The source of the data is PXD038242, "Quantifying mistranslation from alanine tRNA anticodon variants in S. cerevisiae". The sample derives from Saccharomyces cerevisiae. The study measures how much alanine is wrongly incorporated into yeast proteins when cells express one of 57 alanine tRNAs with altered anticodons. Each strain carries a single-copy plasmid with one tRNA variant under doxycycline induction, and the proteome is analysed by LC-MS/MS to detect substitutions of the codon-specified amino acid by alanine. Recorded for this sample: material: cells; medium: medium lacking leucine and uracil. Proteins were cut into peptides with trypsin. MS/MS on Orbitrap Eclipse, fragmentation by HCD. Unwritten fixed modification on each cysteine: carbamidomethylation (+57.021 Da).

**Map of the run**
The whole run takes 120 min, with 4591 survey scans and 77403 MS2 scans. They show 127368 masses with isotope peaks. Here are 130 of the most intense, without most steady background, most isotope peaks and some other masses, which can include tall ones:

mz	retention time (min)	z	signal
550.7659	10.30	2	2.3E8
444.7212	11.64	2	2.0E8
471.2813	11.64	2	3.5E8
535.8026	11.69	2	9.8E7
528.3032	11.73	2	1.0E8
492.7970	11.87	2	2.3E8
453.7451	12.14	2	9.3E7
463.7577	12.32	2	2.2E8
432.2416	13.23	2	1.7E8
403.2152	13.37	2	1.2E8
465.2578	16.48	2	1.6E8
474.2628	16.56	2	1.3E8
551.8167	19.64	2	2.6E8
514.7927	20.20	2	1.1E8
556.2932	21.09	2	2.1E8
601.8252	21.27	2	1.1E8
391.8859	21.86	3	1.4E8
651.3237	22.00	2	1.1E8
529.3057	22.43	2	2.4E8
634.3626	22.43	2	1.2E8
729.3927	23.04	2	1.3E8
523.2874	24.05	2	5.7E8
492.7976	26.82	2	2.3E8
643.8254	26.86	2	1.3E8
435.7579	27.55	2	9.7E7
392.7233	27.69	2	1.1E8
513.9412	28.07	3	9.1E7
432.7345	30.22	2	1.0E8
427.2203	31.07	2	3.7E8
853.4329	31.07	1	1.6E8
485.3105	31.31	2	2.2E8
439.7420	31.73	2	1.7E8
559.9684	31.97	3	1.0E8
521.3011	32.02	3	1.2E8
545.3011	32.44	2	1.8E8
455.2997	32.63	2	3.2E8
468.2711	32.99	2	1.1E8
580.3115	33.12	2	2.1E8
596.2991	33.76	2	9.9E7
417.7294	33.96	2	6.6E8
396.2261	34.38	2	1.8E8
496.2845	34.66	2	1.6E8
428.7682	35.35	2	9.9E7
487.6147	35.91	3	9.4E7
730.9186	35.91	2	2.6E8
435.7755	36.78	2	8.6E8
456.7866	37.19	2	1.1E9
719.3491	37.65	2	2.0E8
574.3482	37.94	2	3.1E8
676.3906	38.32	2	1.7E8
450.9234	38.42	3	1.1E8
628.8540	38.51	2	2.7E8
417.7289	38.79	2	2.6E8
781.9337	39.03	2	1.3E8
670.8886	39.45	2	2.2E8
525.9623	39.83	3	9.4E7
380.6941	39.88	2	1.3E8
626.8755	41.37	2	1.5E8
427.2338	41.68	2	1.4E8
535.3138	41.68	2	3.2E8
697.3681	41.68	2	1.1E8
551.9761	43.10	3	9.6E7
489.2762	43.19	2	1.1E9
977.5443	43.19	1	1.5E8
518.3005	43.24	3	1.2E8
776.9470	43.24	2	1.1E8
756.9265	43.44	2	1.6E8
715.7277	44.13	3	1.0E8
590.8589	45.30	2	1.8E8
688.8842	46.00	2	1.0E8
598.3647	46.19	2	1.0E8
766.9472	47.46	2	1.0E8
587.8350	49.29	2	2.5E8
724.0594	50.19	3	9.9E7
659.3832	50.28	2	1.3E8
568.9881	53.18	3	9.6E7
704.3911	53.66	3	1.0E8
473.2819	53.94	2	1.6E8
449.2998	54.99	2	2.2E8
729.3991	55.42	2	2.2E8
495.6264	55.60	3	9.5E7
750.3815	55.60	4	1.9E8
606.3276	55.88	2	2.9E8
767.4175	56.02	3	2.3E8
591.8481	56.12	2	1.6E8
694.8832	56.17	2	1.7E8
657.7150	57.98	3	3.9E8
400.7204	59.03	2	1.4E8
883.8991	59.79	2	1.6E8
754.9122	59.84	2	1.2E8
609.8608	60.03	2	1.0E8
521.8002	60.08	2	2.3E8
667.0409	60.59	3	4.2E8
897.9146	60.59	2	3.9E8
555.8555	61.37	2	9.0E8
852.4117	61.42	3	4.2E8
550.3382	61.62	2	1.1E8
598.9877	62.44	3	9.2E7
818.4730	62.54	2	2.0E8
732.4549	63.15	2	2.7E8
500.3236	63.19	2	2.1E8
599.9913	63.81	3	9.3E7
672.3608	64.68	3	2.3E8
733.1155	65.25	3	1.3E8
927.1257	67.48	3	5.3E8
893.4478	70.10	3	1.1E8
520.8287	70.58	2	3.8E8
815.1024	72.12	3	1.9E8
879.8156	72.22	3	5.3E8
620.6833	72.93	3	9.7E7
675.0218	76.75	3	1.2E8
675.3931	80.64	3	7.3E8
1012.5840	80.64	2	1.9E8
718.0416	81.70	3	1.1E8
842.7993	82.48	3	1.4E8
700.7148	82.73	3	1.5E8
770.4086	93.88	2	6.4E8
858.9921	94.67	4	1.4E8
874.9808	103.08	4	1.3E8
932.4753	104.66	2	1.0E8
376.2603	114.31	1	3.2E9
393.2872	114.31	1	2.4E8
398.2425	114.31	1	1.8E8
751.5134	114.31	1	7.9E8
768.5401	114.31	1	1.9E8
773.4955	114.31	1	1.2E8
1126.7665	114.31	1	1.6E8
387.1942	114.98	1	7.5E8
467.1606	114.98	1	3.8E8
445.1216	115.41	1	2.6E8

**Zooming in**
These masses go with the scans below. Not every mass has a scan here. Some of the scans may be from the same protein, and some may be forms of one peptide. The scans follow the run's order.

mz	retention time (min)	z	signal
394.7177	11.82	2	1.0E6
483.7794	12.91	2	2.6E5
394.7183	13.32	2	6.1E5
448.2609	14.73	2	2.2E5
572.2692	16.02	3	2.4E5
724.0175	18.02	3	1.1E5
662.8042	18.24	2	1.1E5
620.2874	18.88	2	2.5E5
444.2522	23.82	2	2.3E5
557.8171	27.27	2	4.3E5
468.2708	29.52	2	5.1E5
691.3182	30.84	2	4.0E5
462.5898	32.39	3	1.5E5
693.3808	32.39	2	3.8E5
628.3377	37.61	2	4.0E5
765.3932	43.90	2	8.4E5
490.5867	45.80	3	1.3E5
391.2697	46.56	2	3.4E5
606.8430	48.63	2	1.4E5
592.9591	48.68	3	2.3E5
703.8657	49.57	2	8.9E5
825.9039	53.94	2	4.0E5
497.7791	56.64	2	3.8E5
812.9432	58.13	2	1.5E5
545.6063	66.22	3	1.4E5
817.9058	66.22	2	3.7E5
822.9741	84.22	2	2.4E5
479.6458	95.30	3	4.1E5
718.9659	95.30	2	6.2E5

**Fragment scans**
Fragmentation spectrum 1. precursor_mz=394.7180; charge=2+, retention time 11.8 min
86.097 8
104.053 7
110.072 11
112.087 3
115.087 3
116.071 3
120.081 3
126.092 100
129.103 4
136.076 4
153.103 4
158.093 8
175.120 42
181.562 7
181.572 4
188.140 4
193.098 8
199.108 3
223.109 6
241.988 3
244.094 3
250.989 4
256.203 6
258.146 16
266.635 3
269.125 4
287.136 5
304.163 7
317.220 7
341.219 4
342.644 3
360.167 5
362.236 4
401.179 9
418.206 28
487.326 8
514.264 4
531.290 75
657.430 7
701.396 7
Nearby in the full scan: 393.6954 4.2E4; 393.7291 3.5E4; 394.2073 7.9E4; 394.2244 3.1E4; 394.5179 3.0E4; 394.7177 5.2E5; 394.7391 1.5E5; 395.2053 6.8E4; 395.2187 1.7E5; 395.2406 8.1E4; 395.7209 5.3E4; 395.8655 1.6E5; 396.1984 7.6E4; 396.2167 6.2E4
Peptide call: K[+42.0106]SLGGER
Confidence in the match: 85%
Other candidates: [+42.0106]-KSLGGER (5%)
Same sequence; the site is what is uncertain.
Source protein: tRNA (34-2'-O)-methyltransferase regulator RTT10 (RTT10, Q08924)
Peak labels, assuming the first: 175.120 (y1+), 304.163 (y2+), 418.206 (y4+), 531.290 (y5+), 258.146 (b2+), 158.093 (y1-NH3+), 287.136 (y2-NH3+), 401.179 (y4-NH3+), 514.264 (y5-NH3+), 244.094 (GGE internal), 86.097 (imm(L/I)), 112.087 (imm(R-NH3)), 126.092 (imm(K(ac)-NH3))

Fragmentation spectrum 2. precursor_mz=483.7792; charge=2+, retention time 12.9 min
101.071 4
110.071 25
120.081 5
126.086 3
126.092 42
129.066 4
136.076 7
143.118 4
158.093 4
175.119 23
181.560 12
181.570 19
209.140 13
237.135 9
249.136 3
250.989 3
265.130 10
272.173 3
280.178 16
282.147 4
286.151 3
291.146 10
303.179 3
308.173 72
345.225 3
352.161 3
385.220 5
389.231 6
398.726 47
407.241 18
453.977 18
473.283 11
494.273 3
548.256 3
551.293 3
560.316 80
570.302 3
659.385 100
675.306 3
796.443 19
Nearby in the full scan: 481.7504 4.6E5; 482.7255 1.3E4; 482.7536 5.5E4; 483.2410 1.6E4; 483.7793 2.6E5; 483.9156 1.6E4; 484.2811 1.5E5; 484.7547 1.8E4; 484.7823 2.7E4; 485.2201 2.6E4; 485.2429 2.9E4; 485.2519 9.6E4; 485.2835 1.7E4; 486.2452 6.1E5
Peptide call: K[+42.0106]HVSGLQR
Confidence in the match: 99%
Source protein: tRNA (34-2'-O)-methyltransferase regulator RTT10 (RTT10, Q08924)
Peak labels: 175.119 (y1+), 303.179 (y2+), 473.283 (y4+), 560.316 (y5+), 659.385 (y6+), 796.443 (y7+), 398.726 (y7++), 308.173 (b2+), 407.241 (b3+), 494.273 (b4+), 551.293 (b5+), 158.093 (y1-NH3+), 286.151 (y2-NH3+), 291.146 (b2-NH3+), 389.231 (b3-H2O+), 143.118 (a1+), 280.178 (a2+), 209.140 (HV-CO internal), 237.135 (HV internal), 101.071 (imm(Q)), 110.071 (imm(H)), 126.092 (imm(K(ac)-NH3))

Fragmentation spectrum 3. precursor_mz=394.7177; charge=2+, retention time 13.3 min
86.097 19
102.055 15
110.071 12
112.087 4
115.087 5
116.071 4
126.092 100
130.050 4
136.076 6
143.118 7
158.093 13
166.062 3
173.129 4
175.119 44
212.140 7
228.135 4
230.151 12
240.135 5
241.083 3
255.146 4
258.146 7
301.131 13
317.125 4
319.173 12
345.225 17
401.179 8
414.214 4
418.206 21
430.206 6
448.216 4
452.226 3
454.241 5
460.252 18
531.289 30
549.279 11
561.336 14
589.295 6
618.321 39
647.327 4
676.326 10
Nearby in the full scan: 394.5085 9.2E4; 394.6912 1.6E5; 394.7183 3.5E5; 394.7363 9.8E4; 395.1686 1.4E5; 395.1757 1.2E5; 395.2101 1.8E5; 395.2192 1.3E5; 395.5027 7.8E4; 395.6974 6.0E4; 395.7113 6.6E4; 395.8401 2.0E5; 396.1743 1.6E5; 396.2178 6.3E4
Same precursor as scan 1, but 2 min later. The peaks in common include scan 1's b2+, y1+, y4+ and y5+.
Peptide call: K[+42.0106]SLGGER
Confidence in the match: 90%
Other candidates: [+42.0106]-KSLGGER (5%)
Same sequence; the site is what is uncertain.
Source protein: tRNA (34-2'-O)-methyltransferase regulator RTT10 (RTT10, Q08924)
Peak labels, assuming the first: 175.119 (y1+), 418.206 (y4+), 531.289 (y5+), 618.321 (y6+), 258.146 (b2+), 158.093 (y1-NH3+), 401.179 (y4-NH3+), 240.135 (b2-H2O+), 143.118 (a1+), 230.151 (a2+), 228.135 (LGG internal), 86.097 (imm(L/I)), 102.055 (imm(E)), 112.087 (imm(R-NH3)), 126.092 (imm(K(ac)-NH3))

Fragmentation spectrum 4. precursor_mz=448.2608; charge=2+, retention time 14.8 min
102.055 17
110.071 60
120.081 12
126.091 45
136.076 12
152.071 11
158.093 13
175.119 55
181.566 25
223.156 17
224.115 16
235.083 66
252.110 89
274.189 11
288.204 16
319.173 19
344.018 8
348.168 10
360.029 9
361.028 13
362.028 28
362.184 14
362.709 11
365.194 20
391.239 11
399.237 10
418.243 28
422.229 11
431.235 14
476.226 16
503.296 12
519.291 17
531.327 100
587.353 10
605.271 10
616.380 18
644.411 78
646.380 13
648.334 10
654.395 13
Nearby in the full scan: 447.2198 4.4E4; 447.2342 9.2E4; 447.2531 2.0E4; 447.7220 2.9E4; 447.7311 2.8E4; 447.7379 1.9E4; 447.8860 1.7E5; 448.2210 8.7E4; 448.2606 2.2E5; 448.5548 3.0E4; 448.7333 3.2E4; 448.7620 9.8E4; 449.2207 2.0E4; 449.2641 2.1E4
Peptide call: NHILVGSR
Confidence in the match: 99%
Source protein: tRNA (34-2'-O)-methyltransferase regulator RTT10 (RTT10, Q08924)
Peak labels: 175.119 (y1+), 319.173 (y3+), 418.243 (y4+), 531.327 (y5+), 644.411 (y6+), 391.239 (y7++), 252.110 (b2+), 365.194 (b3+), 158.093 (y1-NH3+), 235.083 (b2-NH3+), 348.168 (b3-NH3+), 224.115 (a2+), 110.071 (imm(H))

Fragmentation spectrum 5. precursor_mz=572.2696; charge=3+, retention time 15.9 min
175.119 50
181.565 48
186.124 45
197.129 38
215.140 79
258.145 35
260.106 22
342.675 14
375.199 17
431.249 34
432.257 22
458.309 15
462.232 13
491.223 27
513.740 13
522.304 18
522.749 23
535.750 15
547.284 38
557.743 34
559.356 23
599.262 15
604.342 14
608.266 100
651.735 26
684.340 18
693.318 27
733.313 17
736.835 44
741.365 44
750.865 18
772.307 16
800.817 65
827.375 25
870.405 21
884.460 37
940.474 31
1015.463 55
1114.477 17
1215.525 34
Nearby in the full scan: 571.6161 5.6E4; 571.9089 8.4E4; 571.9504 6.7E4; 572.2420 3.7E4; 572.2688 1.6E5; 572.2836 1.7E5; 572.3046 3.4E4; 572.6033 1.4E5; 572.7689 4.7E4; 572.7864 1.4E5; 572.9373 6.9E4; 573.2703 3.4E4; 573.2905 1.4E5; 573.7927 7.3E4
Peptide call: EISK[+42.0106]TDEEGHDSK[+42.0106]R
Confidence in the match: 90%
Source protein: Pre-rRNA-processing protein FHL1 (FHL1, P39521)
Peak labels: 175.119 (y1+), 432.257 (y3+), 547.284 (y4+), 684.340 (y5+), 342.675 (y5++), 741.365 (y6+), 870.405 (y7+), 1114.477 (y9+), 557.743 (y9++), 1215.525 (y10+), 608.266 (y10++), 693.318 (y11++), 736.835 (y12++), 491.223 (y8-H2O++), 599.262 (y10-H2O++), 827.375 (b7-H2O+), 215.140 (a2+), 258.145 (SK[+42.0106] internal)

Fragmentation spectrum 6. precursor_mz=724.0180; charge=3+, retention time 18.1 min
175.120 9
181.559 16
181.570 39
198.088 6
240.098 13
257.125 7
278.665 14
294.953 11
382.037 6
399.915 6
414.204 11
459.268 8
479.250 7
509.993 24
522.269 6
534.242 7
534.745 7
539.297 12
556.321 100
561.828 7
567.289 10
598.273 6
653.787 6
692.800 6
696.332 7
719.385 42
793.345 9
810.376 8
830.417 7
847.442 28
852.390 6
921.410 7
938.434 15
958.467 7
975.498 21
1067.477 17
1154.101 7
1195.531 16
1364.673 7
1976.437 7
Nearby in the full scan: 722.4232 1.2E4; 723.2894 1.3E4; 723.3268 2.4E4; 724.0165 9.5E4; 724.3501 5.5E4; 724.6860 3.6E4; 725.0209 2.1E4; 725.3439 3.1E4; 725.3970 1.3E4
Peptide call: TNTLHENQEQQQYPNK[+42.0106]R
Confidence in the match: 99%
Source protein: DNA repair and recombination protein RAD52 (RAD52, P06778)
Peak labels: 175.120 (y1+), 459.268 (y3+), 556.321 (y4+), 278.665 (y4++), 719.385 (y5+), 847.442 (y6+), 975.498 (y7+), 567.289 (b5+), 696.332 (b6+), 810.376 (b7+), 938.434 (b8+), 1067.477 (b9+), 534.242 (b9++), 1195.531 (b10+), 598.273 (b10++), 539.297 (y4-NH3+), 830.417 (y6-NH3+), 958.467 (y7-NH3+), 198.088 (b2-H2O+), 793.345 (b7-NH3+), 921.410 (b8-NH3+), 653.787 (b11-NH3++), 257.125 (QQ internal), 534.745 (b9++ 13C)

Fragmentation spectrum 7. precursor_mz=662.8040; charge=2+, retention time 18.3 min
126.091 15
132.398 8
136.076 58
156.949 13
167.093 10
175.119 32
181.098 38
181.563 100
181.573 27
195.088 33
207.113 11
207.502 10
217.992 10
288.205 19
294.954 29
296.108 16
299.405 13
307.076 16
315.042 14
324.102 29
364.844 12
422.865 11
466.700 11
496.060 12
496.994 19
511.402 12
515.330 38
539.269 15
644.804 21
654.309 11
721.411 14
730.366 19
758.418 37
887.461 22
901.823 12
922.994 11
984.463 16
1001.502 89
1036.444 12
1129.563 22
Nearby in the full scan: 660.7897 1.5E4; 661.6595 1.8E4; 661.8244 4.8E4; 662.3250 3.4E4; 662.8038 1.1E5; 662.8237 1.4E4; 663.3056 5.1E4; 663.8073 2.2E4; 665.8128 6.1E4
Peptide call: YCNENEGK[+42.0106]IR
Confidence in the match: 99%
Source protein: Negative regulator of sporulation PMD1 (PMD1, P32634)
Peak labels: 175.119 (y1+), 288.205 (y2+), 515.330 (y4+), 758.418 (y6+), 887.461 (y7+), 1001.502 (y8+), 324.102 (b2+), 296.108 (a2+), 126.091 (imm(K(ac)-NH3)), 136.076 (imm(Y))

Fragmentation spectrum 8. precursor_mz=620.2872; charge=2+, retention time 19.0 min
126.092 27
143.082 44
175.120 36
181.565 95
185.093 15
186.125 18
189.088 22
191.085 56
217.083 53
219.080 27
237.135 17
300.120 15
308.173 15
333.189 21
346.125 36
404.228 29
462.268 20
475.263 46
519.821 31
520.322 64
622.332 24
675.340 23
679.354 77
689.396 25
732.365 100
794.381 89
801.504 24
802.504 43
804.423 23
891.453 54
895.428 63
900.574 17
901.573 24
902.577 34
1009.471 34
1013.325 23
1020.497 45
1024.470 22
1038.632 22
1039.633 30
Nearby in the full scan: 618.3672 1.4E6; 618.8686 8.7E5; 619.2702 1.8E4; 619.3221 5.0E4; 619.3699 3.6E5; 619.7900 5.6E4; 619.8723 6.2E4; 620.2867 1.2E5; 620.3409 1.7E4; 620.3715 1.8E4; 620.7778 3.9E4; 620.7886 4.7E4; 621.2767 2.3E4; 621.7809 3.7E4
Peptide call: ETSQDGFAAASR
Confidence in the match: 99%
Source protein: Polyphosphatidylinositol phosphatase INP52 (INP52, P50942)
Peak labels: 175.120 (y1+), 333.189 (y3+), 404.228 (y4+), 475.263 (y5+), 622.332 (y6+), 679.354 (y7+), 794.381 (y8+), 1009.471 (y10+), 300.120 (b3-H2O+)

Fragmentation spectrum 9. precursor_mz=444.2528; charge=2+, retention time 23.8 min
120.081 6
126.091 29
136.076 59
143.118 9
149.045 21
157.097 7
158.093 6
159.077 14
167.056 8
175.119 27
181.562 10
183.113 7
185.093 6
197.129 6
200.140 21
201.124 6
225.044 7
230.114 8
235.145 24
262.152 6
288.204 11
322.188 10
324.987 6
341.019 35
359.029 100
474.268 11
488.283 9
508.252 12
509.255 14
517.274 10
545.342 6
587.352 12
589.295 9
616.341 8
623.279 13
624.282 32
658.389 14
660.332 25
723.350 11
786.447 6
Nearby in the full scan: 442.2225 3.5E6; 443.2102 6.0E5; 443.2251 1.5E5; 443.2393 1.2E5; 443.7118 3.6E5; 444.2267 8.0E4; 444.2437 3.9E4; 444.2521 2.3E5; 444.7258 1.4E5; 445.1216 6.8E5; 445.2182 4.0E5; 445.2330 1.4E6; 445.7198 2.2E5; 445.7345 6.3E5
Peptide call: TGAAVELAR
Confidence in the match: 99%
Source protein: Negative regulator of sporulation PMD1 (PMD1, P32634)
Peak labels: 175.119 (y1+), 488.283 (y4+), 587.352 (y5+), 658.389 (y6+), 786.447 (y8+), 159.077 (b2+), 230.114 (b3+), 158.093 (y1-NH3+)

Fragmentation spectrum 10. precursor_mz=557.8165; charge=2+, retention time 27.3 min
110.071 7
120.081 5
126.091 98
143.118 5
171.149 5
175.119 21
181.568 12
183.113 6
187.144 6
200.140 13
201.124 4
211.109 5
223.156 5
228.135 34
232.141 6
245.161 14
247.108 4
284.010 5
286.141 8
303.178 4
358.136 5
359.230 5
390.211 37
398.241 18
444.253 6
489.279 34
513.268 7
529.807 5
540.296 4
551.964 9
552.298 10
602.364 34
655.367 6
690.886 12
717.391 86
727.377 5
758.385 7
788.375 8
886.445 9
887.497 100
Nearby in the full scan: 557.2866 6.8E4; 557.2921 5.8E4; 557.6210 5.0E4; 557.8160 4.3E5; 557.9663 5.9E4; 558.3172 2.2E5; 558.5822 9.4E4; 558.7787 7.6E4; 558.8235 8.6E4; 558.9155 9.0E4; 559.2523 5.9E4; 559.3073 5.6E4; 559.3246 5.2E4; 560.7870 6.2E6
Peptide call: GK[+42.0106]K[+42.0106]DIVSQR
Confidence in the match: 90%
Source protein: Pre-rRNA-processing protein FHL1 (FHL1, P39521)
Peak labels: 175.119 (y1+), 303.178 (y2+), 390.211 (y3+), 489.279 (y4+), 602.364 (y5+), 717.391 (y6+), 887.497 (y7+), 444.253 (y7++), 228.135 (b2+), 398.241 (b3+), 513.268 (b4+), 211.109 (b2-NH3+), 200.140 (a2+), 286.141 (K[+42.0106]D internal), 126.091 (imm(K(ac)-NH3)), 143.118 (imm(K(ac)))

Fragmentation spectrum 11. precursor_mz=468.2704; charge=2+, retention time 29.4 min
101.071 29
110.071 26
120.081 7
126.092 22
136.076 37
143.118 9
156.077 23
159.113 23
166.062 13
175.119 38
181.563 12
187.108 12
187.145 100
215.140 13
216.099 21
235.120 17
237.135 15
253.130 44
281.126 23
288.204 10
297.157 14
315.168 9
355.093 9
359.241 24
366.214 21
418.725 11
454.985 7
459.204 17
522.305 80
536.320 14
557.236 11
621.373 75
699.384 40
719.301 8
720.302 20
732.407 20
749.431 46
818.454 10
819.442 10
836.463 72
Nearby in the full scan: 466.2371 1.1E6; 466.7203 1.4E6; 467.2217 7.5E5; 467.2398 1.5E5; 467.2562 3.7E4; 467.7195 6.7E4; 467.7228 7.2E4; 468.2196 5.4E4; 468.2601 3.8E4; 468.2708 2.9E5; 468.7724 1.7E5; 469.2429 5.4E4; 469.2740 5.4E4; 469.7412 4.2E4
Peptide call: VSQVYAIR
Confidence in the match: 99%
Source protein: Small ribosomal subunit protein uS9A (RPS16A, P0CX51)
Peak labels: 175.119 (y1+), 288.204 (y2+), 359.241 (y3+), 522.305 (y4+), 621.373 (y5+), 749.431 (y6+), 836.463 (y7+), 187.108 (b2+), 315.168 (b3+), 732.407 (y6-NH3+), 818.454 (y7-H2O+), 819.442 (y7-NH3+), 297.157 (b3-H2O+), 159.113 (a2+), 216.099 (SQ internal), 101.071 (imm(Q)), 136.076 (imm(Y))

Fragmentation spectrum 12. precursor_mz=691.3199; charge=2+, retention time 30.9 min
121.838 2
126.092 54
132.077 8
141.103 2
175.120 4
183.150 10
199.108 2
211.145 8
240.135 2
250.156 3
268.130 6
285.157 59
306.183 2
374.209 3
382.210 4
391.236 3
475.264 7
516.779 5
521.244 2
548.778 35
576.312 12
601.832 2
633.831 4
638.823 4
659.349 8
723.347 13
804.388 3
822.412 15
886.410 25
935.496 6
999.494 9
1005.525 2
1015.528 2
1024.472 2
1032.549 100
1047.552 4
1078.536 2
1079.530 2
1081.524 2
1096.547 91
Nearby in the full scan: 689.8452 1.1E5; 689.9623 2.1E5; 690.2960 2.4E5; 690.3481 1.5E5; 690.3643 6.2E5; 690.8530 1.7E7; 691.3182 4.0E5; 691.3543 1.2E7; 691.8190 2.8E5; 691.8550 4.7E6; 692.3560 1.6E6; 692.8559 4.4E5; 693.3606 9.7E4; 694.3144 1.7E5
Peptide call: EDIGYGTVENER
Confidence in the match: 90%
Source protein: DNA repair and recombination protein RAD52 (RAD52, P06778)
Peak labels: 175.120 (y1+), 804.388 (y7+), 1024.472 (y9+)

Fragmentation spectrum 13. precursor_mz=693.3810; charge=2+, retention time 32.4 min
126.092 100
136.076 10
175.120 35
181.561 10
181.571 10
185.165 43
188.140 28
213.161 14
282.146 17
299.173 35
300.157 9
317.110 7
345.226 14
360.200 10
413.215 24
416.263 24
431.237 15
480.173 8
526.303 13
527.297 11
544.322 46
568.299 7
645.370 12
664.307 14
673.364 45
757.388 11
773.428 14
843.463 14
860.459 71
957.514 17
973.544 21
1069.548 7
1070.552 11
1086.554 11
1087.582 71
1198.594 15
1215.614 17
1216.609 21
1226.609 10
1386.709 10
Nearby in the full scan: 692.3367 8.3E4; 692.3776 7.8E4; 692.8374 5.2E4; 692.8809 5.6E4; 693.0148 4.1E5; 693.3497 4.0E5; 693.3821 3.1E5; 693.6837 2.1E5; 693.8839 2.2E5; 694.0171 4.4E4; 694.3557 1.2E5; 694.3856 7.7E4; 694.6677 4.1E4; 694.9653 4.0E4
Peptide call: K[+42.0106]QNISQTLAANR
Confidence in the match: 99%
Source protein: Pre-rRNA-processing protein FHL1 (FHL1, P39521)
Peak labels: 175.120 (y1+), 360.200 (y3+), 431.237 (y4+), 544.322 (y5+), 645.370 (y6+), 773.428 (y7+), 860.459 (y8+), 973.544 (y9+), 1087.582 (y10+), 299.173 (b2+), 413.215 (b3+), 526.303 (b4+), 527.297 (y5-NH3+), 1070.552 (y10-NH3+), 282.146 (b2-NH3+), 126.092 (imm(K(ac)-NH3))

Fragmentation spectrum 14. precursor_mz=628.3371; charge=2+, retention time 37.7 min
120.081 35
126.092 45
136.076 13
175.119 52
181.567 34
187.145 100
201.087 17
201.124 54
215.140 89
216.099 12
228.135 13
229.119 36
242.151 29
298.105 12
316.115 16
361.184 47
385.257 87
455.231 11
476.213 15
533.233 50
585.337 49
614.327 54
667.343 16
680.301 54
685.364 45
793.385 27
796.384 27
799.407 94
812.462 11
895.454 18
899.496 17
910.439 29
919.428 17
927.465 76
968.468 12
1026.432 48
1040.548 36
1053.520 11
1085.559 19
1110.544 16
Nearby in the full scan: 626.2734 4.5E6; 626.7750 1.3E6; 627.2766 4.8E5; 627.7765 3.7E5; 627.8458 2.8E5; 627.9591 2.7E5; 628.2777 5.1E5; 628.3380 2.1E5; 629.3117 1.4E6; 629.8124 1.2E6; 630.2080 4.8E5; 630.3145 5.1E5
Peptide call: K[+42.0106]GESNLPALER
Confidence in the match: 90%
Source protein: Polyphosphatidylinositol phosphatase INP52 (INP52, P50942)
Peak labels: 175.119 (y1+), 585.337 (y5+), 812.462 (y7+), 899.496 (y8+), 1085.559 (y10+), 228.135 (b2+), 126.092 (imm(K(ac)-NH3))

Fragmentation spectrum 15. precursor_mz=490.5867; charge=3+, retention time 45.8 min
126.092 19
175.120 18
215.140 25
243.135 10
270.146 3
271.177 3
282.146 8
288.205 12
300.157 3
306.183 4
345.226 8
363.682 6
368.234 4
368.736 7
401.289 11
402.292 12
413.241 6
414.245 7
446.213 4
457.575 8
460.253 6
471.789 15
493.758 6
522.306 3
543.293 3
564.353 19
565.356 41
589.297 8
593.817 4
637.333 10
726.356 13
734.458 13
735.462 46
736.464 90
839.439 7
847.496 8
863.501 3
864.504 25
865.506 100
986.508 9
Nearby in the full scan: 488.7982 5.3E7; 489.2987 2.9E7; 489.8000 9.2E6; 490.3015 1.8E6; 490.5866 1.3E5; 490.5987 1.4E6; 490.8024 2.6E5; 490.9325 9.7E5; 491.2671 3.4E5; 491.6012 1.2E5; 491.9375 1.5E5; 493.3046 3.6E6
Peptide call: DGK[+42.0106]HIPEETVFR
Confidence in the match: 60%
Source protein: Serine/threonine-protein phosphatase 4 catalytic subunit (PPH3, P32345), if the peptide is right
Peak labels: 175.120 (y1+), 522.306 (y4+), 126.092 (imm(K(ac)-NH3))

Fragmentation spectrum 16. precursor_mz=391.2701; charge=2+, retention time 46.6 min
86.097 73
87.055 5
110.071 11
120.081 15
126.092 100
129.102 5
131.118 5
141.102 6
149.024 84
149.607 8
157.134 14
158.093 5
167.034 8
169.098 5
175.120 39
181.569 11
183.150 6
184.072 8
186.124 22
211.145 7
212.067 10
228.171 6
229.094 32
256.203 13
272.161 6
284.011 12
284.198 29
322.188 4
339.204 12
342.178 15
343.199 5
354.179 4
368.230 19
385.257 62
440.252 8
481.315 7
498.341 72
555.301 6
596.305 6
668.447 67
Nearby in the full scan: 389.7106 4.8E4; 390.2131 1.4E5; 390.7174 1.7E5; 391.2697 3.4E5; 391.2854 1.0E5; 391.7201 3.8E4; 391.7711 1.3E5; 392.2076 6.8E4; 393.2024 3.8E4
Peptide call: LAVIPIR
Confidence in the match: 55%
Source protein: Anaphase-promoting complex subunit 4 (APC4, Q04601), if the peptide is right
Peak labels: 175.120 (y1+), 385.257 (y3+), 498.341 (y4+), 668.447 (y6+), 284.198 (b3+), 158.093 (y1-NH3+), 368.230 (y3-NH3+), 481.315 (y4-NH3+), 157.134 (a2+), 256.203 (a3+), 183.150 (IP-CO internal), 211.145 (IP internal), 86.097 (imm(L/I))

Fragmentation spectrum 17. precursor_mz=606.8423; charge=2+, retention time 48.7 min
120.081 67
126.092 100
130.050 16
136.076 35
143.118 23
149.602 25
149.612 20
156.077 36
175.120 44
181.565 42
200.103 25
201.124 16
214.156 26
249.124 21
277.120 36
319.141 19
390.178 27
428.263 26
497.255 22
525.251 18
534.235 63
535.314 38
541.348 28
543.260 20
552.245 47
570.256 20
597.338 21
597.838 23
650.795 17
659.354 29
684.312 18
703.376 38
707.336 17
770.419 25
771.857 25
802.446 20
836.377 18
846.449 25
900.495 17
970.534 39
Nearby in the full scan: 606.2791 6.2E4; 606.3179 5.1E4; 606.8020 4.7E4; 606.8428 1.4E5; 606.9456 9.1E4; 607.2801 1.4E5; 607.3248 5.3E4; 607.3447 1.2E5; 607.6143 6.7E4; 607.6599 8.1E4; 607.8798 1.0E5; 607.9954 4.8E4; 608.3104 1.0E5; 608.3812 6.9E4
Peptide call: QAIAK[+42.0106]GLVAYH
Confidence in the match: 99%
Source protein: Small ribosomal subunit protein uS9A (RPS16A, P0CX51)
Peak labels: 156.077 (y1+), 319.141 (y2+), 390.178 (y3+), 659.354 (y6+), 900.495 (y8+), 200.103 (b2+), 597.838 (prec-H2O++), 126.092 (imm(K(ac)-NH3)), 136.076 (imm(Y)), 143.118 (imm(K(ac)))

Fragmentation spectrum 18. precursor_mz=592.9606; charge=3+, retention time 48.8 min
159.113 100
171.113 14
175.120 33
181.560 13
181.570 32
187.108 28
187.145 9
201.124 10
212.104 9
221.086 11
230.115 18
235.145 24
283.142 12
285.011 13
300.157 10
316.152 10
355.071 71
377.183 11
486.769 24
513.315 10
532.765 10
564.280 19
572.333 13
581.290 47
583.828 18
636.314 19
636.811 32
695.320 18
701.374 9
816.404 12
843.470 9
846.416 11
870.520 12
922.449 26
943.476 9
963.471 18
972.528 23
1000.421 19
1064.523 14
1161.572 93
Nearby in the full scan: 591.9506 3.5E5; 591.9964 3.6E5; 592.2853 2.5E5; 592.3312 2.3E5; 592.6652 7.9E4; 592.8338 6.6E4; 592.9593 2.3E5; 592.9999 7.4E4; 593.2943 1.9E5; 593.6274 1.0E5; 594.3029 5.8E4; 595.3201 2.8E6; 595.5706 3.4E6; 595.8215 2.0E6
Peptide call: SVEATQPTFDEHFIR
Confidence in the match: 99%
Source protein: Polyphosphatidylinositol phosphatase INP52 (INP52, P50942)
Peak labels: 175.120 (y1+), 572.333 (y4+), 701.374 (y5+), 816.404 (y6+), 963.471 (y7+), 1064.523 (y8+), 532.765 (y8++), 1161.572 (y9+), 581.290 (y9++), 187.108 (b2+), 316.152 (b3+), 636.314 (y10-H2O++), 636.811 (y10-NH3++), 159.113 (a2+), 212.104 (TQ-H2O internal), 230.115 (TQ internal), 300.157 (VEA internal)

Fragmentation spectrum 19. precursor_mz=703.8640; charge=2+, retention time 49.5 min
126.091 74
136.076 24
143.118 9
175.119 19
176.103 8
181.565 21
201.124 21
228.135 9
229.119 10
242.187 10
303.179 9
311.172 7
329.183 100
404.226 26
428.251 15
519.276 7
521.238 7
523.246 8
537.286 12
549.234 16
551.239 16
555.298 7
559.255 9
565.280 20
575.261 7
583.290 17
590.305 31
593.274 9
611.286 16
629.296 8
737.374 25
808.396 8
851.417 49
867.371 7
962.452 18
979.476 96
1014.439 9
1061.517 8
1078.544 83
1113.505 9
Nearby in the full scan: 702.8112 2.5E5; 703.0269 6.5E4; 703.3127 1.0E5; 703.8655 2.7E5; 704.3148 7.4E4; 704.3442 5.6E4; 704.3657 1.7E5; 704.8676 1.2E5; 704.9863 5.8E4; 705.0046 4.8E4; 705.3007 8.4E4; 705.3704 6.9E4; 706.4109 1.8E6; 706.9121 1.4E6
Peptide call: TGK[+42.0106]VQNFWTQR
Confidence in the match: 95%
Source protein: tRNA (34-2'-O)-methyltransferase regulator RTT10 (RTT10, Q08924)
Peak labels: 175.119 (y1+), 303.179 (y2+), 404.226 (y3+), 590.305 (y4+), 737.374 (y5+), 851.417 (y6+), 979.476 (y7+), 1078.544 (y8+), 329.183 (b3+), 428.251 (b4+), 962.452 (y7-NH3+), 1061.517 (y8-NH3+), 311.172 (b3-H2O+), 228.135 (GK[+42.0106] internal), 126.091 (imm(K(ac)-NH3)), 143.118 (imm(K(ac)))

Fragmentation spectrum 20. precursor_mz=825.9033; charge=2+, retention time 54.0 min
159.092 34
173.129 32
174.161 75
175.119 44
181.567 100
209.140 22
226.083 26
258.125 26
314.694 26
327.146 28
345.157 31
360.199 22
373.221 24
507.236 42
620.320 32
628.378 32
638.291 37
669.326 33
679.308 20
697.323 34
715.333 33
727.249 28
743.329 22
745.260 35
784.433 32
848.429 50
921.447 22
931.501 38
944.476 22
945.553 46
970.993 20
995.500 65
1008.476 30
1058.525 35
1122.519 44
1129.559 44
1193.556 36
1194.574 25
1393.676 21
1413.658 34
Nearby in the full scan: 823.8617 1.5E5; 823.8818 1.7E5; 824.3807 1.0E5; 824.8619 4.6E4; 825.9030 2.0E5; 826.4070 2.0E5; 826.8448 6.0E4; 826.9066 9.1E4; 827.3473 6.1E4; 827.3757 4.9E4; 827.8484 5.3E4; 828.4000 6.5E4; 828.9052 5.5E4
Peptide call: ENQNK[+42.0106]FDLIM[+15.9949]QGR
Confidence in the match: 95%
Source protein: tRNA (34-2'-O)-methyltransferase regulator RTT10 (RTT10, Q08924)
Peak labels: 175.119 (y1+), 360.199 (y3+), 507.236 (y4+), 620.320 (y5+), 848.429 (y7+), 995.500 (y8+), 784.433 (y7-CH4SO+), 931.501 (y8-CH4SO+), 226.083 (b2-H2O+), 638.291 (b5-H2O+)

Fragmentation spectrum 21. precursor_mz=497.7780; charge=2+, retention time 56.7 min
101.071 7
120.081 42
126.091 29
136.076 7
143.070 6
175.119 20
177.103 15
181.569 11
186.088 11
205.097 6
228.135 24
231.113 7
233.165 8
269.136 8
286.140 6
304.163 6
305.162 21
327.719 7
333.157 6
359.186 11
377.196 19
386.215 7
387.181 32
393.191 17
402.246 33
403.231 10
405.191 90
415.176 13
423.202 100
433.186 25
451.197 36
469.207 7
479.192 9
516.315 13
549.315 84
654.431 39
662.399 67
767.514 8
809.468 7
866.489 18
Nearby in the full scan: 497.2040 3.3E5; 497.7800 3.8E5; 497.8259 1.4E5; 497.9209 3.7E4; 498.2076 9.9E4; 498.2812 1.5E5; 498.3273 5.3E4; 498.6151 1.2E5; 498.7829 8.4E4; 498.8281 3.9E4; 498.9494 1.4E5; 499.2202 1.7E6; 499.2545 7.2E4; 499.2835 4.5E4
Peptide call: GAGFLFGK[+42.0106]R
Confidence in the match: 99%
Source protein: Serine/threonine-protein phosphatase 4 catalytic subunit (PPH3, P32345)
Peak labels: 175.119 (y1+), 402.246 (y3+), 549.315 (y4+), 662.399 (y5+), 809.468 (y6+), 866.489 (y7+), 186.088 (b3+), 333.157 (b4+), 101.071 (a2+), 305.162 (a4+), 120.081 (imm(F)), 126.091 (imm(K(ac)-NH3))

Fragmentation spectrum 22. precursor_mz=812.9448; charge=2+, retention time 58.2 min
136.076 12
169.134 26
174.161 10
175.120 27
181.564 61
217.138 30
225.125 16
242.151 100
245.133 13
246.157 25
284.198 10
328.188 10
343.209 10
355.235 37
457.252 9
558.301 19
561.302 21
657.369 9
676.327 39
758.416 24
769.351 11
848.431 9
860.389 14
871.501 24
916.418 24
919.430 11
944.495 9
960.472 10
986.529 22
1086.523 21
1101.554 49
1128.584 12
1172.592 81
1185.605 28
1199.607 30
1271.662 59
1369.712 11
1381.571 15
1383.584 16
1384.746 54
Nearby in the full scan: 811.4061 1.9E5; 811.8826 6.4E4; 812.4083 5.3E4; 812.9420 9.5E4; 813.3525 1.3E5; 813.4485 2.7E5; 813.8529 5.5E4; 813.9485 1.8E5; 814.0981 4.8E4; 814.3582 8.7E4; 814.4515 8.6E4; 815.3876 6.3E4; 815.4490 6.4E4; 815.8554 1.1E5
Peptide call: VGVK[+42.0106]LK[+42.0106]FNSTEYR
Confidence in the match: 90%
Source protein: Small nuclear ribonucleoprotein F (SMX3, P54999)
Peak labels: 175.120 (y1+), 769.351 (y6+), 916.418 (y7+), 1086.523 (y8+), 1199.607 (y9+), 1369.712 (y10+), 355.235 (b6++), 136.076 (imm(Y))

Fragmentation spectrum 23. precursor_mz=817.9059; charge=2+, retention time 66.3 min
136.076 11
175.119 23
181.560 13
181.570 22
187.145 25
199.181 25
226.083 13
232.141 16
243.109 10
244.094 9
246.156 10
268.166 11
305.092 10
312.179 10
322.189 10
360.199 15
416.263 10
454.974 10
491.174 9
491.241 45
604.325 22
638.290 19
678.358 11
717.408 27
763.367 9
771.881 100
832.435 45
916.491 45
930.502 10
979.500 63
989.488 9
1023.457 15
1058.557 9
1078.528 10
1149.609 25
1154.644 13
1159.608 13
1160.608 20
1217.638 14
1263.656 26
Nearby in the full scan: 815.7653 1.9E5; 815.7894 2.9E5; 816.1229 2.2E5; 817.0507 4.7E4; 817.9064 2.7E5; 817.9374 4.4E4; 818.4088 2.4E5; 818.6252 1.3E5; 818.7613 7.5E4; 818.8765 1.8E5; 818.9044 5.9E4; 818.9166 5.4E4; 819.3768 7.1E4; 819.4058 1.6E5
Relative to scan 20, the neutral mass is about 15.99 Da lighter. Shared peaks include scan 20's y1+ and y3+. Shifted by that mass: scan 20's y4+ to 491.241, y5+ to 604.325, y7+ to 832.435, y8+ to 979.500.
Peptide call: ENQNK[+42.0106]FDLIMQGR
Confidence in the match: 99%
Source protein: tRNA (34-2'-O)-methyltransferase regulator RTT10 (RTT10, Q08924)
Peak labels: 175.119 (y1+), 232.141 (y2+), 360.199 (y3+), 491.241 (y4+), 604.325 (y5+), 717.408 (y6+), 832.435 (y7+), 979.500 (y8+), 1149.609 (y9+), 1263.656 (y10+), 244.094 (b2+), 226.083 (b2-H2O+), 638.290 (b5-H2O+), 243.109 (NQ internal)

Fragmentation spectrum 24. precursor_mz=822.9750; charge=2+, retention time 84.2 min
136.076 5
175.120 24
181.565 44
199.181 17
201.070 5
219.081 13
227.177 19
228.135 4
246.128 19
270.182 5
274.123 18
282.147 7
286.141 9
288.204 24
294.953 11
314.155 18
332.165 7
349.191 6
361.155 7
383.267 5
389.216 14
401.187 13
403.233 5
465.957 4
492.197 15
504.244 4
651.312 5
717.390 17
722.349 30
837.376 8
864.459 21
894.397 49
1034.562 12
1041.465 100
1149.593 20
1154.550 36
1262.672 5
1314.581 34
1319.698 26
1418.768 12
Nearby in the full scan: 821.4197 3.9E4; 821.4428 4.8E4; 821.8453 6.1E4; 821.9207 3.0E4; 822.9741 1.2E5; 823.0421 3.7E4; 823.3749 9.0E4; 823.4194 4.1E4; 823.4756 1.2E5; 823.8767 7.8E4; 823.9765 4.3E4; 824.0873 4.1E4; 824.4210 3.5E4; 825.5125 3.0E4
Peptide call: LLVGLDK[+42.0106]FSNIDIR
Confidence in the match: 99%
Source protein: Small ribosomal subunit protein uS9A (RPS16A, P0CX51)
Peak labels: 175.120 (y1+), 288.204 (y2+), 403.233 (y3+), 717.390 (y6+), 864.459 (y7+), 1034.562 (y8+), 1149.593 (y9+), 1262.672 (y10+), 1319.698 (y11+), 1418.768 (y12+), 227.177 (b2+), 383.267 (b4+), 199.181 (a2+), 270.182 (LVG internal), 286.141 (GLD internal)

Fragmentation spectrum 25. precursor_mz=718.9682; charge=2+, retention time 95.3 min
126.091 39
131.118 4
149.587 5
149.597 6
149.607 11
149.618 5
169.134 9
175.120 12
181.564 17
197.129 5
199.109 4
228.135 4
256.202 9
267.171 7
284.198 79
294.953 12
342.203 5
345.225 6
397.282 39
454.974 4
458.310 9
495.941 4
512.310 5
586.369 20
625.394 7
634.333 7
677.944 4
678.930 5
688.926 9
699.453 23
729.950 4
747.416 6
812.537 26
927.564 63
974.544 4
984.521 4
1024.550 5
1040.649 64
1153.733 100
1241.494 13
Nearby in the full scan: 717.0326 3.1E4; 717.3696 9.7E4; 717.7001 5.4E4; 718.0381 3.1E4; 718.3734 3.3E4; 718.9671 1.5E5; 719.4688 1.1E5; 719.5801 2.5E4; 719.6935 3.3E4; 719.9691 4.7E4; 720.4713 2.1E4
Peptide call: LK[+42.0106]LIDLLQLK[+42.0106]R
Confidence in the match: 90%
Source protein: tRNA (34-2'-O)-methyltransferase regulator RTT10 (RTT10, Q08924)
Peak labels: 175.120 (y1+), 345.225 (y2+), 458.310 (y3+), 586.369 (y4+), 699.453 (y5+), 812.537 (y6+), 927.564 (y7+), 1040.649 (y8+), 1153.733 (y9+), 284.198 (b2+), 397.282 (b3+), 625.394 (b5+), 512.310 (y8-NH3++), 267.171 (b2-NH3+), 256.202 (a2+), 342.203 (LID internal), 126.091 (imm(K(ac)-NH3))

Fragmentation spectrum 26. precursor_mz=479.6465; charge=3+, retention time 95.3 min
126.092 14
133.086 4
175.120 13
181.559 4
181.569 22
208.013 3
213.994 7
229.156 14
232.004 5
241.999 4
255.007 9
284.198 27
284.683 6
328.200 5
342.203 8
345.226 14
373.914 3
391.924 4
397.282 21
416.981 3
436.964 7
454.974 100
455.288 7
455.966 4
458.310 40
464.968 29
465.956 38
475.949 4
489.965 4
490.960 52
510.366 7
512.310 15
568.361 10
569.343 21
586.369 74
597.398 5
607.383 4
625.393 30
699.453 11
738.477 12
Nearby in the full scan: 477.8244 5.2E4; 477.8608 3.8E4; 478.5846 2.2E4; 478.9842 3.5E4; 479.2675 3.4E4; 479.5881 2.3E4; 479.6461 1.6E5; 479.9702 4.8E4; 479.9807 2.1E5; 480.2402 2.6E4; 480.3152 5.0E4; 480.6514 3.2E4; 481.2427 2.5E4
The same neutral mass as scan 25, at another charge and at about the same time. The peaks in common include scan 25's b2+, b3+, b5+, y1+, y2+, y3+, y4+ and y5+.
Peptide call: LK[+42.0106]LIDLLQLK[+42.0106]R
Confidence in the match: 85%
Source protein: tRNA (34-2'-O)-methyltransferase regulator RTT10 (RTT10, Q08924)
Peak labels: 175.120 (y1+), 345.226 (y2+), 458.310 (y3+), 586.369 (y4+), 699.453 (y5+), 284.198 (b2+), 397.282 (b3+), 510.366 (b4+), 625.393 (b5+), 738.477 (b6+), 328.200 (y2-NH3+), 569.343 (y4-NH3+), 512.310 (y8-NH3++), 568.361 (y9-H2O++), 607.383 (b5-H2O+), 597.398 (a5+), 342.203 (LID internal), 455.288 (LIDL internal), 126.092 (imm(K(ac)-NH3))

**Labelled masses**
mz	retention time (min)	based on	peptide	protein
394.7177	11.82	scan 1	K[+42.0106]SLGGER (site uncertain)	RTT10
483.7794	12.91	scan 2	K[+42.0106]HVSGLQR	RTT10
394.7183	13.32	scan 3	K[+42.0106]SLGGER (site uncertain)	RTT10
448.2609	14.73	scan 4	NHILVGSR	RTT10
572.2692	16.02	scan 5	EISK[+42.0106]TDEEGHDSK[+42.0106]R	FHL1
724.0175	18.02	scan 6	TNTLHENQEQQQYPNK[+42.0106]R	RAD52
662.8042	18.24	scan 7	YCNENEGK[+42.0106]IR	PMD1
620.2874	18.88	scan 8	ETSQDGFAAASR	INP52
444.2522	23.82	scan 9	TGAAVELAR	PMD1
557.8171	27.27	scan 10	GK[+42.0106]K[+42.0106]DIVSQR	FHL1
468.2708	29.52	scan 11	VSQVYAIR	RPS16A
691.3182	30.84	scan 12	EDIGYGTVENER	RAD52
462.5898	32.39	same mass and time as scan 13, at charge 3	K[+42.0106]QNISQTLAANR	FHL1
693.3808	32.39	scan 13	K[+42.0106]QNISQTLAANR	FHL1
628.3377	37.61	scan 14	K[+42.0106]GESNLPALER	INP52
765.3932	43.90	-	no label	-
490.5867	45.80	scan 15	DGK[+42.0106]HIPEETVFR (uncertain)	PPH3, if the peptide is right
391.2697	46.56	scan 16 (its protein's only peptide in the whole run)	LAVIPIR (uncertain)	APC4, if the peptide is right (rests on one peptide)
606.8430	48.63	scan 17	QAIAK[+42.0106]GLVAYH	RPS16A
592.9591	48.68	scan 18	SVEATQPTFDEHFIR	INP52
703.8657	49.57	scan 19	TGK[+42.0106]VQNFWTQR	RTT10
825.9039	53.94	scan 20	ENQNK[+42.0106]FDLIM[+15.9949]QGR	RTT10
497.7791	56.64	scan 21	GAGFLFGK[+42.0106]R	PPH3
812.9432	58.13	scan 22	VGVK[+42.0106]LK[+42.0106]FNSTEYR	SMX3
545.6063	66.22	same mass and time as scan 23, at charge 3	ENQNK[+42.0106]FDLIMQGR	RTT10
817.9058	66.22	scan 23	ENQNK[+42.0106]FDLIMQGR	RTT10
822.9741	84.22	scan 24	LLVGLDK[+42.0106]FSNIDIR	RPS16A
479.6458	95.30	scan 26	LK[+42.0106]LIDLLQLK[+42.0106]R	RTT10
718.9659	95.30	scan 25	LK[+42.0106]LIDLLQLK[+42.0106]R	RTT10

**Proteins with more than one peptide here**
- Scans 1, 2, 3, 4, 19, 20, 23, 25 and 26: 6 peptides of tRNA (34-2'-O)-methyltransferase regulator RTT10 (RTT10, Q08924). These scans cover residues 128-134, 295-305, 480-487, 698-716 and 798-810 of its 1013 residues.
- Scans 5, 10 and 13: 3 peptides of Pre-rRNA-processing protein FHL1 (FHL1, P39521). These scans cover residues 578-586, 593-604 and 901-914 of its 936 residues.
- Scans 6 and 12: 2 peptides of DNA repair and recombination protein RAD52 (RAD52, P06778). These scans cover residues 104-115 and 185-201 of its 471 residues.
- Scans 7 and 9: 2 peptides of Negative regulator of sporulation PMD1 (PMD1, P32634). These scans cover residues 38-46 and 1195-1204 of its 1753 residues.
- Scans 8, 14 and 18: 3 peptides of Polyphosphatidylinositol phosphatase INP52 (INP52, P50942). These scans cover residues 332-346, 399-410 and 1019-1029 of its 1183 residues.
- Scans 11, 17 and 24: 3 peptides of Small ribosomal subunit protein uS9A (RPS16A, P0CX51). These scans cover residues 53-66 and 75-93 of its 143 residues.